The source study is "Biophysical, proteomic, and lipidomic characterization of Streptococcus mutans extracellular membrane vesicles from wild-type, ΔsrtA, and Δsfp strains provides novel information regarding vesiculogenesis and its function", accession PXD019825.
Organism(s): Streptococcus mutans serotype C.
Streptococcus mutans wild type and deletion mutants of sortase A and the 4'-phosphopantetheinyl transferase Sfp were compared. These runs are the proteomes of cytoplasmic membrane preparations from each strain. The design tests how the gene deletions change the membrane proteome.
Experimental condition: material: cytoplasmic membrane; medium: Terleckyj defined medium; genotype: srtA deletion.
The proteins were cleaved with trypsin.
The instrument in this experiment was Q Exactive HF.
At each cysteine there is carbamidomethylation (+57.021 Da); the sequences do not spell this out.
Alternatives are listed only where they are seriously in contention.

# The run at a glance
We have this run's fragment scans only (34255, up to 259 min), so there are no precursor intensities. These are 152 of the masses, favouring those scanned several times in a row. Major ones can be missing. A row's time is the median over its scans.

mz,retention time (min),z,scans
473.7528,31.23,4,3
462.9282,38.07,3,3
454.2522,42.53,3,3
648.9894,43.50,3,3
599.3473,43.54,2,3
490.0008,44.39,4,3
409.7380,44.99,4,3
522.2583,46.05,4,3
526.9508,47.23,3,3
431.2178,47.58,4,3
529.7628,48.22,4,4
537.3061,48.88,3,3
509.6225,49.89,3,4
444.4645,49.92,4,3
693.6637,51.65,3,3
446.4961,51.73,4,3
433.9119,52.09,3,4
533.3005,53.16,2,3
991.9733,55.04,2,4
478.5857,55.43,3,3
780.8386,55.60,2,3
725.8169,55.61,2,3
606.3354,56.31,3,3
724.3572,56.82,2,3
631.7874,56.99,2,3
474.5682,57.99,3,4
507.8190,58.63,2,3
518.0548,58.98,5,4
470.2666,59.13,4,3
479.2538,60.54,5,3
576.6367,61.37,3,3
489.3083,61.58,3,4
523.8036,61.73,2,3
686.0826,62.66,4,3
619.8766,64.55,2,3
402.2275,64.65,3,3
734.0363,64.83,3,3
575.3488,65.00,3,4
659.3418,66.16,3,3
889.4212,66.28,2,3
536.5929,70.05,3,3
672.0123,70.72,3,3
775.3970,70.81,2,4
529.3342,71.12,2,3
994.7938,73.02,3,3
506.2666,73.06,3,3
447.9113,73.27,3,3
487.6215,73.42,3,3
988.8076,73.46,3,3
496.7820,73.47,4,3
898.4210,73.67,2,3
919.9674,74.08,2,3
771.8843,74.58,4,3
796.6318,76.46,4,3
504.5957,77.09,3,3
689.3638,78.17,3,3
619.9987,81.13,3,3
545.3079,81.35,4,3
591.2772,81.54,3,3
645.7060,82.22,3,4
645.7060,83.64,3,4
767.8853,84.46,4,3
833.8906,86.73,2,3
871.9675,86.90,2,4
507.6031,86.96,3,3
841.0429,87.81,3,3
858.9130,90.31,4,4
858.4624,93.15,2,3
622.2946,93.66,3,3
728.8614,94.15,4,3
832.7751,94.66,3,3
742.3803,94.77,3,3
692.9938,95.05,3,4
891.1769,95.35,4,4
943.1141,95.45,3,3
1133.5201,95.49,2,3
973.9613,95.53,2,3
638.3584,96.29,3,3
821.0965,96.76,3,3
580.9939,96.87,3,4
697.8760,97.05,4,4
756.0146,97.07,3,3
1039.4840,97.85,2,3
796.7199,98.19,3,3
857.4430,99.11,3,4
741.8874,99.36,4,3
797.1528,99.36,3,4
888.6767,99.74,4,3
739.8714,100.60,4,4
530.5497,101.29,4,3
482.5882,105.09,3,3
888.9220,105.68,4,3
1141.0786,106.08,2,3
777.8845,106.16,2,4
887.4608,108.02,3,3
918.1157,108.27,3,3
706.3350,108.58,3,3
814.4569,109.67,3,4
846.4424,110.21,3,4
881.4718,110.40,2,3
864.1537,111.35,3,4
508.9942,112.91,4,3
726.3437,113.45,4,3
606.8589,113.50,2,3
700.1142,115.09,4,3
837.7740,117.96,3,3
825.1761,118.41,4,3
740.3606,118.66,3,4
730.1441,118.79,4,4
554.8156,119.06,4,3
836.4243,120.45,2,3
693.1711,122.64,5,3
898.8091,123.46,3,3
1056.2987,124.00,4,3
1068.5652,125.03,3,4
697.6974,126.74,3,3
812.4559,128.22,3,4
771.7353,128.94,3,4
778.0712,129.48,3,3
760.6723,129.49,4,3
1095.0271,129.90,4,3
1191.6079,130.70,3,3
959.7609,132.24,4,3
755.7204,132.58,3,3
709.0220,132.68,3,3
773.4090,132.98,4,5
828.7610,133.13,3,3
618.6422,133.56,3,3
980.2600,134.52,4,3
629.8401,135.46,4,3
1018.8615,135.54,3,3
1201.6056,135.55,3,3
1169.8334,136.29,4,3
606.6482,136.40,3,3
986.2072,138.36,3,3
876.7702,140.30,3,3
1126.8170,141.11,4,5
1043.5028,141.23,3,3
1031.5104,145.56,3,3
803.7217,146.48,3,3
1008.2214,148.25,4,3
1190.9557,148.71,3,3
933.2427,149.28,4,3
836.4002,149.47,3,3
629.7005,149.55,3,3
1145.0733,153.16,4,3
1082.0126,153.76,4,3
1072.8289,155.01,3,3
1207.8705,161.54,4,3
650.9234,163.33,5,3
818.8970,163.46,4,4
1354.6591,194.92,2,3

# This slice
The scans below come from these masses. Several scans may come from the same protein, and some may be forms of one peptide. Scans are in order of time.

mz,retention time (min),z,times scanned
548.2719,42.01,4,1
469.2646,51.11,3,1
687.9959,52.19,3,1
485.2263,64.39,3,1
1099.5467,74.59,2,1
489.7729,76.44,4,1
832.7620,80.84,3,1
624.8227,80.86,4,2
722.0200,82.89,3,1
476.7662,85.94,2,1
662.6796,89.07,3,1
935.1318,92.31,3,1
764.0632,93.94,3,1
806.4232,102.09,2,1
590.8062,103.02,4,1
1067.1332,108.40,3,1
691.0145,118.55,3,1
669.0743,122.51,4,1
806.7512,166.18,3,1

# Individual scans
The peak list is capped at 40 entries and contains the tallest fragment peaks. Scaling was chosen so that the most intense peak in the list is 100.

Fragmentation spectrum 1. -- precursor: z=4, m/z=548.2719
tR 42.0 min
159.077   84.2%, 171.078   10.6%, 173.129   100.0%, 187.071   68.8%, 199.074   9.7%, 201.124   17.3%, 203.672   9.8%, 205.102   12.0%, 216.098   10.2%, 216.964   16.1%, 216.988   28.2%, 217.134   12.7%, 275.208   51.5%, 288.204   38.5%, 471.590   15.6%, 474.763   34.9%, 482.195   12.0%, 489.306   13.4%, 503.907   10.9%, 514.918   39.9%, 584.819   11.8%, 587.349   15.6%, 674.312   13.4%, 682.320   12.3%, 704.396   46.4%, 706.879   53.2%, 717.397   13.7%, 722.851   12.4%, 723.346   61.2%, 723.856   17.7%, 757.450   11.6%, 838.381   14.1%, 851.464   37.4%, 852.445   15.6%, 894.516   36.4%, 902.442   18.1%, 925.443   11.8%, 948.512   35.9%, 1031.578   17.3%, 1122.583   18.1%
Suggested sequence: GESLTSGEHAVSSPFSQVDKK (0.90)
Peak identities: 275.208 is y2 | 489.306 is y4 | 704.396 is y6 | 851.464 is y7 | 948.512 is y8 | 474.763 is y8^2 | 1122.583 is y10 | 902.442 is y17^2 | 187.071 is b2 | 159.077 is a2 | 674.312 is internal-PFSQVD

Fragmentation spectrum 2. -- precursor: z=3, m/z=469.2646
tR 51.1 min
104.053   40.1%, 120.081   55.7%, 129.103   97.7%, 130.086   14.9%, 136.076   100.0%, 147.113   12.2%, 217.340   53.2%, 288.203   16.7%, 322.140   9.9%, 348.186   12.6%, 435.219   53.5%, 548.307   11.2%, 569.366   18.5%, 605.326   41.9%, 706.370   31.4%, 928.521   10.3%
Suggested sequence: DKLIVMTGLSGSGK (0.90)
Peak identities: 147.113 is y1 | 348.186 is y4 | 435.219 is y5 | 548.307 is y6 | 605.326 is y7 | 706.370 is y8 | 569.366 is b5 | 129.103 is y1-18 | 130.086 is y1-17 | 104.053 is imm. M

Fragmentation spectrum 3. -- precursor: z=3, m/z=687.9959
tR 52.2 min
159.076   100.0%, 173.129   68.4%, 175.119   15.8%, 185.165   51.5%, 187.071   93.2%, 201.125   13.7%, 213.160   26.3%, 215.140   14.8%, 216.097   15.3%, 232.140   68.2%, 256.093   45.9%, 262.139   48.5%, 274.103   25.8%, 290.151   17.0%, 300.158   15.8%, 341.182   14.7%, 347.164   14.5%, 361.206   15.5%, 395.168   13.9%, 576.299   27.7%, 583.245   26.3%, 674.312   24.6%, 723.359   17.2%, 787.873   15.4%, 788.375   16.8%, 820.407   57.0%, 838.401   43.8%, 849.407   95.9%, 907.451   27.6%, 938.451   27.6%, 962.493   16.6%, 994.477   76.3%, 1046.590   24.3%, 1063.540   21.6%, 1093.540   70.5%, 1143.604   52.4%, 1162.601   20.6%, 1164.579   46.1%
Relative to scan 1, this peptide measures about 128.09 Da lighter. Shared peaks include scan 1's b2. Shifted by that mass: that scan's y4 to 361.206 (y3 here), y6 to 576.299 (y5 here), y7 to 723.359 (y6 here), y8 to 820.407 (y7 here), y10 to 994.477 (y9 here).
Suggested sequence: GESLTSGEHAVSSPFSQVDK (0.99)
Peak identities: 262.139 is y2 | 361.206 is y3 | 576.299 is y5 | 723.359 is y6 | 820.407 is y7 | 907.451 is y8 | 994.477 is y9 | 1093.540 is y10 | 1164.579 is y11 | 787.873 is y15^2 | 838.401 is y16^2 | 938.451 is y18^2 | 187.071 is b2 | 274.103 is b3 | 256.093 is b3-18 | 159.076 is a2 | 215.140 is internal-LT | 216.097 is internal-SQ | 395.168 is internal-GEHA | 674.312 is internal-PFSQVD | 788.375 is y15^2 13C

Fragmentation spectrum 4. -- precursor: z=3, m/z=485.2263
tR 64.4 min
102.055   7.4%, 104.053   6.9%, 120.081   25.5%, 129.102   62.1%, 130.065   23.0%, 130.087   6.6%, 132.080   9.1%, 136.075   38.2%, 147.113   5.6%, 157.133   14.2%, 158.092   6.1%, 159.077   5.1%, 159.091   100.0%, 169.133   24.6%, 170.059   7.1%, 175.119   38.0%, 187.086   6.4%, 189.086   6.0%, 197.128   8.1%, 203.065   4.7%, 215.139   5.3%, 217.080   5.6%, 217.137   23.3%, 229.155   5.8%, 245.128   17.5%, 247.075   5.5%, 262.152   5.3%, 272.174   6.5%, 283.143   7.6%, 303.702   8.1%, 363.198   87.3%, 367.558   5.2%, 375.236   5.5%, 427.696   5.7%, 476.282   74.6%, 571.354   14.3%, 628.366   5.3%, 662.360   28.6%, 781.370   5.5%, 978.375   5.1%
Suggested sequence: IMDTSDEWITSR (0.99)
Peak identities: 175.119 is y1 | 262.152 is y2 | 363.198 is y3 | 476.282 is y4 | 662.360 is y5 | 245.128 is b2 | 158.092 is y1-17 | 217.137 is a2 | 189.086 is internal-TS | 197.128 is internal-IT-18 | 203.065 is internal-SD | 215.139 is internal-IT | 217.080 is internal-DT | 247.075 is internal-MD | 102.055 is imm. E | 104.053 is imm. M | 159.091 is imm. W

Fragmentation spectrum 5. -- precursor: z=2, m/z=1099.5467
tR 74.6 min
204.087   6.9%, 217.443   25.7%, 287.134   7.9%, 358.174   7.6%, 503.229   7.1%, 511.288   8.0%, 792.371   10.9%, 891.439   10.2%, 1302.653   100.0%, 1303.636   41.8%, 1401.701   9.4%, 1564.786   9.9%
Suggested sequence: ISQAAYYVPSQVVTNDDLSK (0.90)
Peak identities: 792.371 is y7 | 891.439 is y8 | 1302.653 is y12 | 1401.701 is y13 | 1564.786 is y14 | 287.134 is internal-SQA | 358.174 is internal-SQAA | 511.288 is internal-PSQVV

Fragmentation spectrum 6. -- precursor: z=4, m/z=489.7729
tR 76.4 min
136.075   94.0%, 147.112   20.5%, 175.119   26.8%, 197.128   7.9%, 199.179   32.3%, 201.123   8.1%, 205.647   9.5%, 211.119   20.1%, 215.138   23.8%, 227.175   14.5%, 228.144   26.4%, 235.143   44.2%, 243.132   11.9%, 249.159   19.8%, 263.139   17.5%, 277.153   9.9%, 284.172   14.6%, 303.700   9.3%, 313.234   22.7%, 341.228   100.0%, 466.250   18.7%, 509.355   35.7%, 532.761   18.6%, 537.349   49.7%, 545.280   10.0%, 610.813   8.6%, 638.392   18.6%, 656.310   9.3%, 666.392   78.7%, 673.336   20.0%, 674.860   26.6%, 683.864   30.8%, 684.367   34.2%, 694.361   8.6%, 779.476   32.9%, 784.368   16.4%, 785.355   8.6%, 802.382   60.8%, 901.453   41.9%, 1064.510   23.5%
Suggested sequence: ARLPVELIYVEQFNHK (0.99)
Peak identities: 147.112 is y1 | 284.172 is y2 | 545.280 is y4 | 673.336 is y5 | 802.382 is y6 | 901.453 is y7 | 1064.510 is y8 | 532.761 is y8^2 | 228.144 is b2 | 341.228 is b3 | 537.349 is b5 | 666.392 is b6 | 779.476 is b7 | 656.310 is y5-17 | 784.368 is y6-18 | 785.355 is y6-17 | 211.119 is b2-17 | 313.234 is a3 | 509.355 is a5 | 638.392 is a6 | 197.128 is internal-PV | 199.179 is internal-LI-28 | 215.138 is internal-EL-28 | 227.175 is internal-LI | 235.143 is internal-YV-28 | 243.132 is internal-EL | 249.159 is internal-IY-28 | 263.139 is internal-YV | 277.153 is internal-IY | 136.075 is imm. Y

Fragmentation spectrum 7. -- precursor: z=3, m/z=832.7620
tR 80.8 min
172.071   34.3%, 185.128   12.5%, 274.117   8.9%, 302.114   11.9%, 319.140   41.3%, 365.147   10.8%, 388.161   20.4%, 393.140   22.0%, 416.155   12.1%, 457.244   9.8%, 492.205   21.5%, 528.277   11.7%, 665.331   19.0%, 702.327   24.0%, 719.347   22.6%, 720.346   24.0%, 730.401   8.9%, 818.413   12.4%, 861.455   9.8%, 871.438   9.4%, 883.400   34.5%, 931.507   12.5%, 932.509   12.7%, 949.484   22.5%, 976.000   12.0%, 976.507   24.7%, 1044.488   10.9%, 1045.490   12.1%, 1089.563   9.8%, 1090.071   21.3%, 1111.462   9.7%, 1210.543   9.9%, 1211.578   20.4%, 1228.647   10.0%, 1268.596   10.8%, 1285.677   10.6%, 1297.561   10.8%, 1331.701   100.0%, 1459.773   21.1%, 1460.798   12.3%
Suggested sequence: NGFGGIGGDYVKPTALANVHAFYK (0.90)
Peak identities: 457.244 is y3 | 528.277 is y4 | 665.331 is y5 | 949.484 is y8 | 1331.701 is y12 | 1459.773 is y13 | 730.401 is y13^2 | 861.455 is y15^2 | 976.000 is y18^2 | 1089.563 is y21^2 | 172.071 is b2 | 319.140 is b3 | 302.114 is b3-17 | 416.155 is b5-17 | 185.128 is internal-AL | 393.140 is internal-GGDY | 976.507 is y18^2 13C | 1090.071 is y21^2 13C

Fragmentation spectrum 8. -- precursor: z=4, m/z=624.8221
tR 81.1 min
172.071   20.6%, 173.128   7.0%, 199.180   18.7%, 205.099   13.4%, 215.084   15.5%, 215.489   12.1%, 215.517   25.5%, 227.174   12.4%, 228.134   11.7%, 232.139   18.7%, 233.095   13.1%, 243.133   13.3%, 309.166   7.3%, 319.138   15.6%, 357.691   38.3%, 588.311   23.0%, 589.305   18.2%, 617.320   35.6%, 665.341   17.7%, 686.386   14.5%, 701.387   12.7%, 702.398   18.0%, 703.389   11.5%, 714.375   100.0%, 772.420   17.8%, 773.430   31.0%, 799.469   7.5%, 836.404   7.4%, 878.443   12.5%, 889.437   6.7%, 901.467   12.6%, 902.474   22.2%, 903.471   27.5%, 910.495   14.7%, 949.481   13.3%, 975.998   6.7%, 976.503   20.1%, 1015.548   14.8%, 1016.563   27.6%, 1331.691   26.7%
Same neutral mass as scan 7, at another charge and at about the same time. The peaks in common include scan 7's b2, b3, y5, y8, y12 and y18^2.
Suggested sequence: NGFGGIGGDYVKPTALANVHAFYK (0.90)
Peak identities: 665.341 is y5 | 878.443 is y7 | 949.481 is y8 | 1331.691 is y12 | 975.998 is y18^2 | 172.071 is b2 | 319.138 is b3

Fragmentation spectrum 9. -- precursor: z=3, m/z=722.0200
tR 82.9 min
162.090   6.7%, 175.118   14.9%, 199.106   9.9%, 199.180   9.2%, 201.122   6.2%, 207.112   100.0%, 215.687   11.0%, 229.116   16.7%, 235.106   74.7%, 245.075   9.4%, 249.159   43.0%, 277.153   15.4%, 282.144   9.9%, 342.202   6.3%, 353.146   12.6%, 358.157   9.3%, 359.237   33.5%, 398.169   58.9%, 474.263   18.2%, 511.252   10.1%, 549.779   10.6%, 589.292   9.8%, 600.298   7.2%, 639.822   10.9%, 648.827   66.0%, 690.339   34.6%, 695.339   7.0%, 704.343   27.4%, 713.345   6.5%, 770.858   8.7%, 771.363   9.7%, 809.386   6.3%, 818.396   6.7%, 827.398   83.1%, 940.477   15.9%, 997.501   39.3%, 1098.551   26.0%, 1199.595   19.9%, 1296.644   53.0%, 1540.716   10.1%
Suggested sequence: SFYILDEPTTGLHTDDIAR (0.99)
Peak identities: 175.118 is y1 | 359.237 is y3 | 474.263 is y4 | 589.292 is y5 | 690.339 is y6 | 827.398 is y7 | 940.477 is y8 | 997.501 is y9 | 1098.551 is y10 | 549.779 is y10^2 | 1199.595 is y11 | 600.298 is y11^2 | 1296.644 is y12 | 648.827 is y12^2 | 713.345 is y13^2 | 1540.716 is y14 | 770.858 is y14^2 | 235.106 is b2 | 398.169 is b3 | 511.252 is b4 | 809.386 is y7-18 | 639.822 is y12-18^2 | 704.343 is y13-18^2 | 818.396 is y15-18^2 | 207.112 is a2 | 199.106 is internal-PT | 201.122 is internal-LD-28 | 229.116 is internal-LD | 245.075 is internal-DE | 249.159 is internal-YI-28 | 277.153 is internal-YI | 342.202 is internal-ILD | 358.157 is internal-LDE | 771.363 is y14^2 13C

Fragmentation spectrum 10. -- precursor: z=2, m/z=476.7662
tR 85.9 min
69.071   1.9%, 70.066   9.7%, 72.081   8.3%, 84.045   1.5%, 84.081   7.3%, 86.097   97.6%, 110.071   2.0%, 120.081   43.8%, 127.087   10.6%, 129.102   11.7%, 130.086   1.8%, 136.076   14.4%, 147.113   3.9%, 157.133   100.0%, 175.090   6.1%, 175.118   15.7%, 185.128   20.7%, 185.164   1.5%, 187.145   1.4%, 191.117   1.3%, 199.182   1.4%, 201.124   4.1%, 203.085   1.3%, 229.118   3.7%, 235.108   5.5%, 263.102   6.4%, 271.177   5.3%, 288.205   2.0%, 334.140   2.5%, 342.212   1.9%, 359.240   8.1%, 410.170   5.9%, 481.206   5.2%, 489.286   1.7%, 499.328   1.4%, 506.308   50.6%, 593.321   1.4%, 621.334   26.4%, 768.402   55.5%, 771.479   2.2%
Suggested sequence: AIFDFAIR (0.99)
Peak identities: 175.118 is y1 | 288.205 is y2 | 359.240 is y3 | 506.308 is y4 | 621.334 is y5 | 768.402 is y6 | 185.128 is b2 | 271.177 is y2-17 | 342.212 is y3-17 | 489.286 is y4-17 | 157.133 is a2 | 235.108 is internal-FD-28 | 263.102 is internal-FD | 334.140 is internal-DFA | 410.170 is internal-FDF | 481.206 is internal-FDFA | 86.097 is imm. L/I | 120.081 is imm. F

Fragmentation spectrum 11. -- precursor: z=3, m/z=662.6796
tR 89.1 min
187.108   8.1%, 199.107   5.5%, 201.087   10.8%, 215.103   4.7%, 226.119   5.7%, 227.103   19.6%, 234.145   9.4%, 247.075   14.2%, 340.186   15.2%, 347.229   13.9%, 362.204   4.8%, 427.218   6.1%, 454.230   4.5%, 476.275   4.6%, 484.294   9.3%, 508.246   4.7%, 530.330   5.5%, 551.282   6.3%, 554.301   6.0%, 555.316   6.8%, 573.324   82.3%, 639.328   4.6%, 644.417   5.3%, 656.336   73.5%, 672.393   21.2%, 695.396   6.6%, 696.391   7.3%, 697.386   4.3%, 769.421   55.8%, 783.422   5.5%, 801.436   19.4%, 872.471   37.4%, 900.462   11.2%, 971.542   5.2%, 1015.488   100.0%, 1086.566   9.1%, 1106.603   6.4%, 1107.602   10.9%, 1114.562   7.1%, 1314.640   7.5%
Suggested sequence: VRIDGDIMDVAEVPELSK (0.99)
Peak identities: 234.145 is y2 | 347.229 is y3 | 476.275 is y4 | 573.324 is y5 | 672.393 is y6 | 801.436 is y7 | 872.471 is y8 | 971.542 is y9 | 1086.566 is y10 | 656.336 is b6 | 769.421 is b7 | 900.462 is b8 | 1015.488 is b9 | 508.246 is b9^2 | 1114.562 is b10 | 1314.640 is b12 | 555.316 is y5-18 | 783.422 is y7-18 | 187.108 is internal-DV-28 | 199.107 is internal-PE-28 | 201.087 is internal-AE | 215.103 is internal-DV | 227.103 is internal-PE | 247.075 is internal-MD | 340.186 is internal-PEL | 427.218 is internal-PELS

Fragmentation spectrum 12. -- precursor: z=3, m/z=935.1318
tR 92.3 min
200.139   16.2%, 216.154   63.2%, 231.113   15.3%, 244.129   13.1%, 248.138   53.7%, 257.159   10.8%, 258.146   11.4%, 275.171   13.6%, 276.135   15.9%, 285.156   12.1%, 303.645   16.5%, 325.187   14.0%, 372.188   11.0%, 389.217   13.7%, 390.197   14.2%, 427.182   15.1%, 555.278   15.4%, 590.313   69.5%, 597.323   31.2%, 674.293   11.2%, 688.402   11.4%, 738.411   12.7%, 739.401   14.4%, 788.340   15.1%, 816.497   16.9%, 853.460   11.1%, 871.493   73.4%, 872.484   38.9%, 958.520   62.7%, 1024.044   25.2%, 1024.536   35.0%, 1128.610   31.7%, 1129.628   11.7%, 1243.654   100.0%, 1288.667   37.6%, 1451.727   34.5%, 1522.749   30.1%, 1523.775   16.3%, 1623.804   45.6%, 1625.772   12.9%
Suggested sequence: QFLGNMDKPDVDSIDGLSPAISIDQK (0.90)
Peak identities: 275.171 is y2 | 390.197 is y3 | 590.313 is y5 | 871.493 is y8 | 958.520 is y9 | 1128.610 is y11 | 1243.654 is y12 | 276.135 is b2 | 389.217 is b3 | 257.159 is y2-18 | 258.146 is y2-17 | 372.188 is b3-17 | 674.293 is b6-17 | 788.340 is b7-18 | 248.138 is a2 | 244.129 is internal-DK | 285.156 is internal-LGN | 427.182 is internal-PDVD | 597.323 is internal-PAISID
Likely interfering peptide: QVDKTALPINVTAYDLEDKLEITGR, charge 3, m/z 934.84; its peaks: 688.402 is y6 | 816.497 is y7 | 1288.667 is y11 | 1451.727 is y12

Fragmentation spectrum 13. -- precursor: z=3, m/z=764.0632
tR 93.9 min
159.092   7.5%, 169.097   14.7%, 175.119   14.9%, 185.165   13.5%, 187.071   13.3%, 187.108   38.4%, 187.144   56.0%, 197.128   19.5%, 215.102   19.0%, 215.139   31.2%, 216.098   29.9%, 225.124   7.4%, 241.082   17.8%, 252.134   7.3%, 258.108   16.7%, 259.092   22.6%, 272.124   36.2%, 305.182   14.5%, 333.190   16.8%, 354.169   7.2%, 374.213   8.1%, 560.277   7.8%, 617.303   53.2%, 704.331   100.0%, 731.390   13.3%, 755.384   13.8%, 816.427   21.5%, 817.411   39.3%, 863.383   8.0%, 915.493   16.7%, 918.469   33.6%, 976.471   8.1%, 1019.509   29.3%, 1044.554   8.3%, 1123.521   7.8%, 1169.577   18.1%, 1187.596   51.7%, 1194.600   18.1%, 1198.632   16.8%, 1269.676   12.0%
Suggested sequence: DVGLGYVTLGQPATTLSGGEAQR (0.99)
Peak identities: 175.119 is y1 | 374.213 is y3 | 252.134 is y4^2 | 560.277 is y5 | 617.303 is y6 | 704.331 is y7 | 817.411 is y8 | 918.469 is y9 | 1019.509 is y10 | 1187.596 is y12 | 215.102 is b2 | 272.124 is b3 | 1169.577 is y12-18 | 187.108 is a2 | 169.097 is internal-PA | 187.071 is internal-GE | 187.144 is internal-TL-28 | 197.128 is internal-TL-18 | 215.139 is internal-TL | 258.108 is internal-GEA

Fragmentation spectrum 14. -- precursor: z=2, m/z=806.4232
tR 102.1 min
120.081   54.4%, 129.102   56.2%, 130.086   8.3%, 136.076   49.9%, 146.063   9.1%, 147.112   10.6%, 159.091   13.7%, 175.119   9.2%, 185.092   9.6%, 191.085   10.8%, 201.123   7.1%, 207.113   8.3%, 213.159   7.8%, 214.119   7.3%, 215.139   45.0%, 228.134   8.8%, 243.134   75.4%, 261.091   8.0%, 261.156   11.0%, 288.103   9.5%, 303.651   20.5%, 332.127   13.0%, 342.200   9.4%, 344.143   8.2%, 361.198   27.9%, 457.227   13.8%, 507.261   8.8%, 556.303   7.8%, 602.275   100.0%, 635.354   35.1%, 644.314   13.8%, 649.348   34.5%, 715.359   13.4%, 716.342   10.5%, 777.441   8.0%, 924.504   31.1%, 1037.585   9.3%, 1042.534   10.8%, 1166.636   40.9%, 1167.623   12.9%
Suggested sequence: LEVDLDLVIPDENK (0.90)
Peak identities: 147.112 is y1 | 261.156 is y2 | 602.275 is y5 | 715.359 is y6 | 1042.534 is y9 | 243.134 is b2 | 342.200 is b3 | 457.227 is b4 | 129.102 is y1-18 | 130.086 is y1-17 | 215.139 is a2 | 344.143 is internal-EVD
Likely interfering peptide: EMAIELFKPFVMR, charge 2, m/z 805.93; its peaks: 175.119 is y1 | 261.091 is b2 | 332.127 is b3 | 649.348 is y5 | 777.441 is y6 | 924.504 is y7 | 1037.585 is y8 | 1166.636 is y9

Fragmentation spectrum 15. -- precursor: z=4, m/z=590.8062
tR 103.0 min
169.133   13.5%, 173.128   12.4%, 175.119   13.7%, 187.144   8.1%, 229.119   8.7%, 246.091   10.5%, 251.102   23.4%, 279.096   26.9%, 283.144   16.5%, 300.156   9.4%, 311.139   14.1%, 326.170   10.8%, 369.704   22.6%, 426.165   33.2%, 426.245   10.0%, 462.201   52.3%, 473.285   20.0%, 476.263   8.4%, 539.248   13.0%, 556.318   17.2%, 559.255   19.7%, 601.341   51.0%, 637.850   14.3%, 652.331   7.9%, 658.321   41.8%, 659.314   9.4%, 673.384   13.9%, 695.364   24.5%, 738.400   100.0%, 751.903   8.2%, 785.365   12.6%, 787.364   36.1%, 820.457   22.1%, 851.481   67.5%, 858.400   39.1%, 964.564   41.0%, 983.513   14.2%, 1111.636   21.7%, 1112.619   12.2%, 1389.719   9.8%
Suggested sequence: KSDMPVEAIDYFLLHQANIR (0.99)
Peak identities: 175.119 is y1 | 473.285 is y4 | 601.341 is y5 | 738.400 is y6 | 369.704 is y6^2 | 851.481 is y7 | 426.245 is y7^2 | 964.564 is y8 | 1111.636 is y9 | 556.318 is y9^2 | 637.850 is y10^2 | 1389.719 is y11 | 695.364 is y11^2 | 751.903 is y12^2 | 462.201 is b4 | 559.255 is b5 | 658.321 is b6 | 787.364 is b7 | 858.400 is b8 | 229.119 is internal-VE | 251.102 is internal-DY-28 | 279.096 is internal-DY | 283.144 is internal-YF-28 | 300.156 is internal-VEA | 311.139 is internal-YF | 326.170 is internal-PVE | 426.165 is internal-DYF | 539.248 is internal-IDYF

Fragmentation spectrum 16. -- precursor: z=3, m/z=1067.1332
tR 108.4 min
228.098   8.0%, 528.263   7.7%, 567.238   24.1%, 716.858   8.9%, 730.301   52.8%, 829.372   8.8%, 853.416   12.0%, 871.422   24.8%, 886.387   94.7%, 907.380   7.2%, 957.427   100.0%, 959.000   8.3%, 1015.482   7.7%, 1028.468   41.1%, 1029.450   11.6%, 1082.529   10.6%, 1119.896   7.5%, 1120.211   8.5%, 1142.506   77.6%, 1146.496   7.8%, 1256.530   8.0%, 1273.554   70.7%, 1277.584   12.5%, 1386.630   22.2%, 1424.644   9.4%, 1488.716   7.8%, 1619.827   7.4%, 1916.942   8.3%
Suggested sequence: MVSTHTTIGSFDFDNCLMNAAGVYCMTR (0.90)
Peak identities: 567.238 is y4 | 730.301 is y5 | 829.372 is y6 | 886.387 is y7 | 957.427 is y8 | 1028.468 is y9 | 1142.506 is y10 | 1273.554 is y11 | 1386.630 is y12 | 871.422 is b8 | 1015.482 is b10 | 1277.584 is b12 | 1424.644 is b13 | 907.380 is b16^2 | 1029.450 is b18^2 | 1256.530 is y11-17 | 853.416 is b8-18

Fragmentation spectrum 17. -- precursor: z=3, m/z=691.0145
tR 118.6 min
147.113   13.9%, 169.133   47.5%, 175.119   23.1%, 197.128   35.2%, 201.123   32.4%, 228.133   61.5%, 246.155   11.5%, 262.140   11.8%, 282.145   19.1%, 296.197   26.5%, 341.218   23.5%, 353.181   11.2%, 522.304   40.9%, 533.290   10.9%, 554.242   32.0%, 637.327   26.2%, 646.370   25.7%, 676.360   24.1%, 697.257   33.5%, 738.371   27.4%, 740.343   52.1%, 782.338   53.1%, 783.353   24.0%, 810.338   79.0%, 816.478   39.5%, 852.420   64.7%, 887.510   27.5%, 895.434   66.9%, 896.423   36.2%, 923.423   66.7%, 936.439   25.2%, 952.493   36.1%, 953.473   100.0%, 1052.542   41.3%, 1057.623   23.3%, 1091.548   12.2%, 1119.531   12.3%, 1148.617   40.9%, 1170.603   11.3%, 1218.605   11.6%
Suggested sequence: TADQAGMIIPVVISVYEDK with a sodium ion in place of a proton (+21.982 Da); the site is not settled (0.90)
Peak identities: 147.113 is y1 | 262.140 is y2 | 554.242 is y4 | 740.343 is y6 | 952.493 is y8 | 1148.617 is y10 | 697.257 is b7 | 810.338 is b8 | 923.423 is b9 | 1119.531 is b11 | 1218.605 is b12 | 1091.548 is a11 | 296.197 is internal-PVV

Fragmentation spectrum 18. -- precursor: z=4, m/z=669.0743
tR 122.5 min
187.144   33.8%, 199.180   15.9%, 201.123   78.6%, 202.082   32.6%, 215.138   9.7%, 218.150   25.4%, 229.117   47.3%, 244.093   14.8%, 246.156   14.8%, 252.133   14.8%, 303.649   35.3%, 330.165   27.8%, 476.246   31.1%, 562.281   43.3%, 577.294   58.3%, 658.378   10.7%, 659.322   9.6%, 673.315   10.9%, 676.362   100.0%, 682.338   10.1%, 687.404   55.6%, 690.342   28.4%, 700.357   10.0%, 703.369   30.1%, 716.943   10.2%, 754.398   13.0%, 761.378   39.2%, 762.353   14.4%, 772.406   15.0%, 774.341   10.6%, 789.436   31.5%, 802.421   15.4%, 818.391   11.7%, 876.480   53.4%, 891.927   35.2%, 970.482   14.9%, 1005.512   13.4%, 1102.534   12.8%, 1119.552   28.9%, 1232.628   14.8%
Suggested sequence: SNPATYTGVFDDIRDLFAQTNEAK (0.90)
Peak identities: 218.150 is y2 | 562.281 is y5 | 690.342 is y6 | 761.378 is y7 | 703.369 is y12^2 | 818.391 is y14^2 | 891.927 is y15^2 | 202.082 is b2 | 201.123 is y2-17 | 330.165 is y3-17 | 673.315 is y6-17 | 1119.552 is y10-17 | 774.341 is b8-18
Likely interfering peptide: DLTTDLLINESIVTTEAR, charge 3, m/z 668.69; its peaks: 229.117 is b2 | 246.156 is y2 | 476.246 is y4 | 577.294 is y5 | 659.322 is b6 | 676.362 is y6 | 772.406 is b7 | 876.480 is y8 | 1005.512 is y9

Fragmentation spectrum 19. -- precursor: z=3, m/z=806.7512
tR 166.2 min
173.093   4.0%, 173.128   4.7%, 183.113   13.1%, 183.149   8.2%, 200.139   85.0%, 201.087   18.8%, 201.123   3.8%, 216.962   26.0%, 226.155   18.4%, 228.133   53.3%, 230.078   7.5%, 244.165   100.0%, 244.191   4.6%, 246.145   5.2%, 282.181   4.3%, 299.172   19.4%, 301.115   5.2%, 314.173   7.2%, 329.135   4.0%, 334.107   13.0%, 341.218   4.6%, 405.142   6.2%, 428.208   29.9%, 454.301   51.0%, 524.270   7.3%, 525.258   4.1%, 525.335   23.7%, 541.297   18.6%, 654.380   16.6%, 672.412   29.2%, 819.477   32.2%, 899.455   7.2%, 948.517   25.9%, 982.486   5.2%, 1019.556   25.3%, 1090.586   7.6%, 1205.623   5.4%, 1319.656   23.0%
Suggested sequence: NIAEILNMTVNDAAEFFAPIPK (0.99)
Peak identities: 244.165 is y2 | 454.301 is y4 | 525.335 is y5 | 672.412 is y6 | 819.477 is y7 | 948.517 is y8 | 1019.556 is y9 | 1090.586 is y10 | 1205.623 is y11 | 1319.656 is y12 | 228.133 is b2 | 299.172 is b3 | 428.208 is b4 | 541.297 is b5 | 654.380 is b6 | 899.455 is b8 | 226.155 is y2-18 | 524.270 is b5-17 | 982.486 is b9-18 | 200.139 is a2 | 173.093 is internal-AE-28 | 173.128 is internal-TV-28 | 183.113 is internal-TV-18 | 201.087 is internal-AE | 201.123 is internal-TV | 230.078 is internal-ND | 282.181 is internal-API | 301.115 is internal-NDA | 314.173 is internal-IAE | 341.218 is internal-ILN

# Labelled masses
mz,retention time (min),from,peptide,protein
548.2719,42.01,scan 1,GESLTSGEHAVSSPFSQVDKK,fabH
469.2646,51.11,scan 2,DKLIVMTGLSGSGK,uvrA
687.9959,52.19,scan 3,GESLTSGEHAVSSPFSQVDK,fabH
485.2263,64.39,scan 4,IMDTSDEWITSR,fabH
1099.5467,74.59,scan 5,ISQAAYYVPSQVVTNDDLSK,fabH
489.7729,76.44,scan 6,ARLPVELIYVEQFNHK,GIY-YIG domain-containing protein (Q8DV84)
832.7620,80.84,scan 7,NGFGGIGGDYVKPTALANVHAFYK,pyrD
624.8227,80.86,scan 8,NGFGGIGGDYVKPTALANVHAFYK,pyrD
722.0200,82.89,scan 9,SFYILDEPTTGLHTDDIAR,uvrA
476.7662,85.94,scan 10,AIFDFAIR,fabH
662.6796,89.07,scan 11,VRIDGDIMDVAEVPELSK,uvrA
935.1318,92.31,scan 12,QFLGNMDKPDVDSIDGLSPAISIDQK,uvrA
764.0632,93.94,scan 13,DVGLGYVTLGQPATTLSGGEAQR,uvrA
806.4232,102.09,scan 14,LEVDLDLVIPDENK,uvrA
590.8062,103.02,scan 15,KSDMPVEAIDYFLLHQANIR,fabH
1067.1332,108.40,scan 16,MVSTHTTIGSFDFDNCLMNAAGVYCMTR,pyrD
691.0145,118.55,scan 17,"TADQAGMIIPVVISVYEDK and a sodium ion in place of a proton (+21.982 Da), position not fixed by the fragments",rplK
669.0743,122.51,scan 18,SNPATYTGVFDDIRDLFAQTNEAK,uvrA
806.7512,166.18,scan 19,NIAEILNMTVNDAAEFFAPIPK,uvrA

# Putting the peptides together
- Scans 1, 3, 4, 5, 10 and 15: 6 peptides of Beta-ketoacyl-[acyl-carrier-protein] synthase III (fabH, Q8DSN2). These scans cover residues 6-37, 186-206, 217-224 and 236-255 of its 325 residues.
- Scans 2, 9, 11, 12, 13, 14, 18 and 19: 8 peptides of UvrABC system protein A (uvrA, P72481). These scans cover residues 25-38, 64-89, 178-195, 285-298, 699-722, 784-805, 815-837 and 852-870 of its 943 residues.
- Scans 7, 8 and 16: 2 peptides of Dihydroorotate dehydrogenase (pyrD, Q8DVA1). These scans cover residues 1-28 and 213-236 of its 311 residues.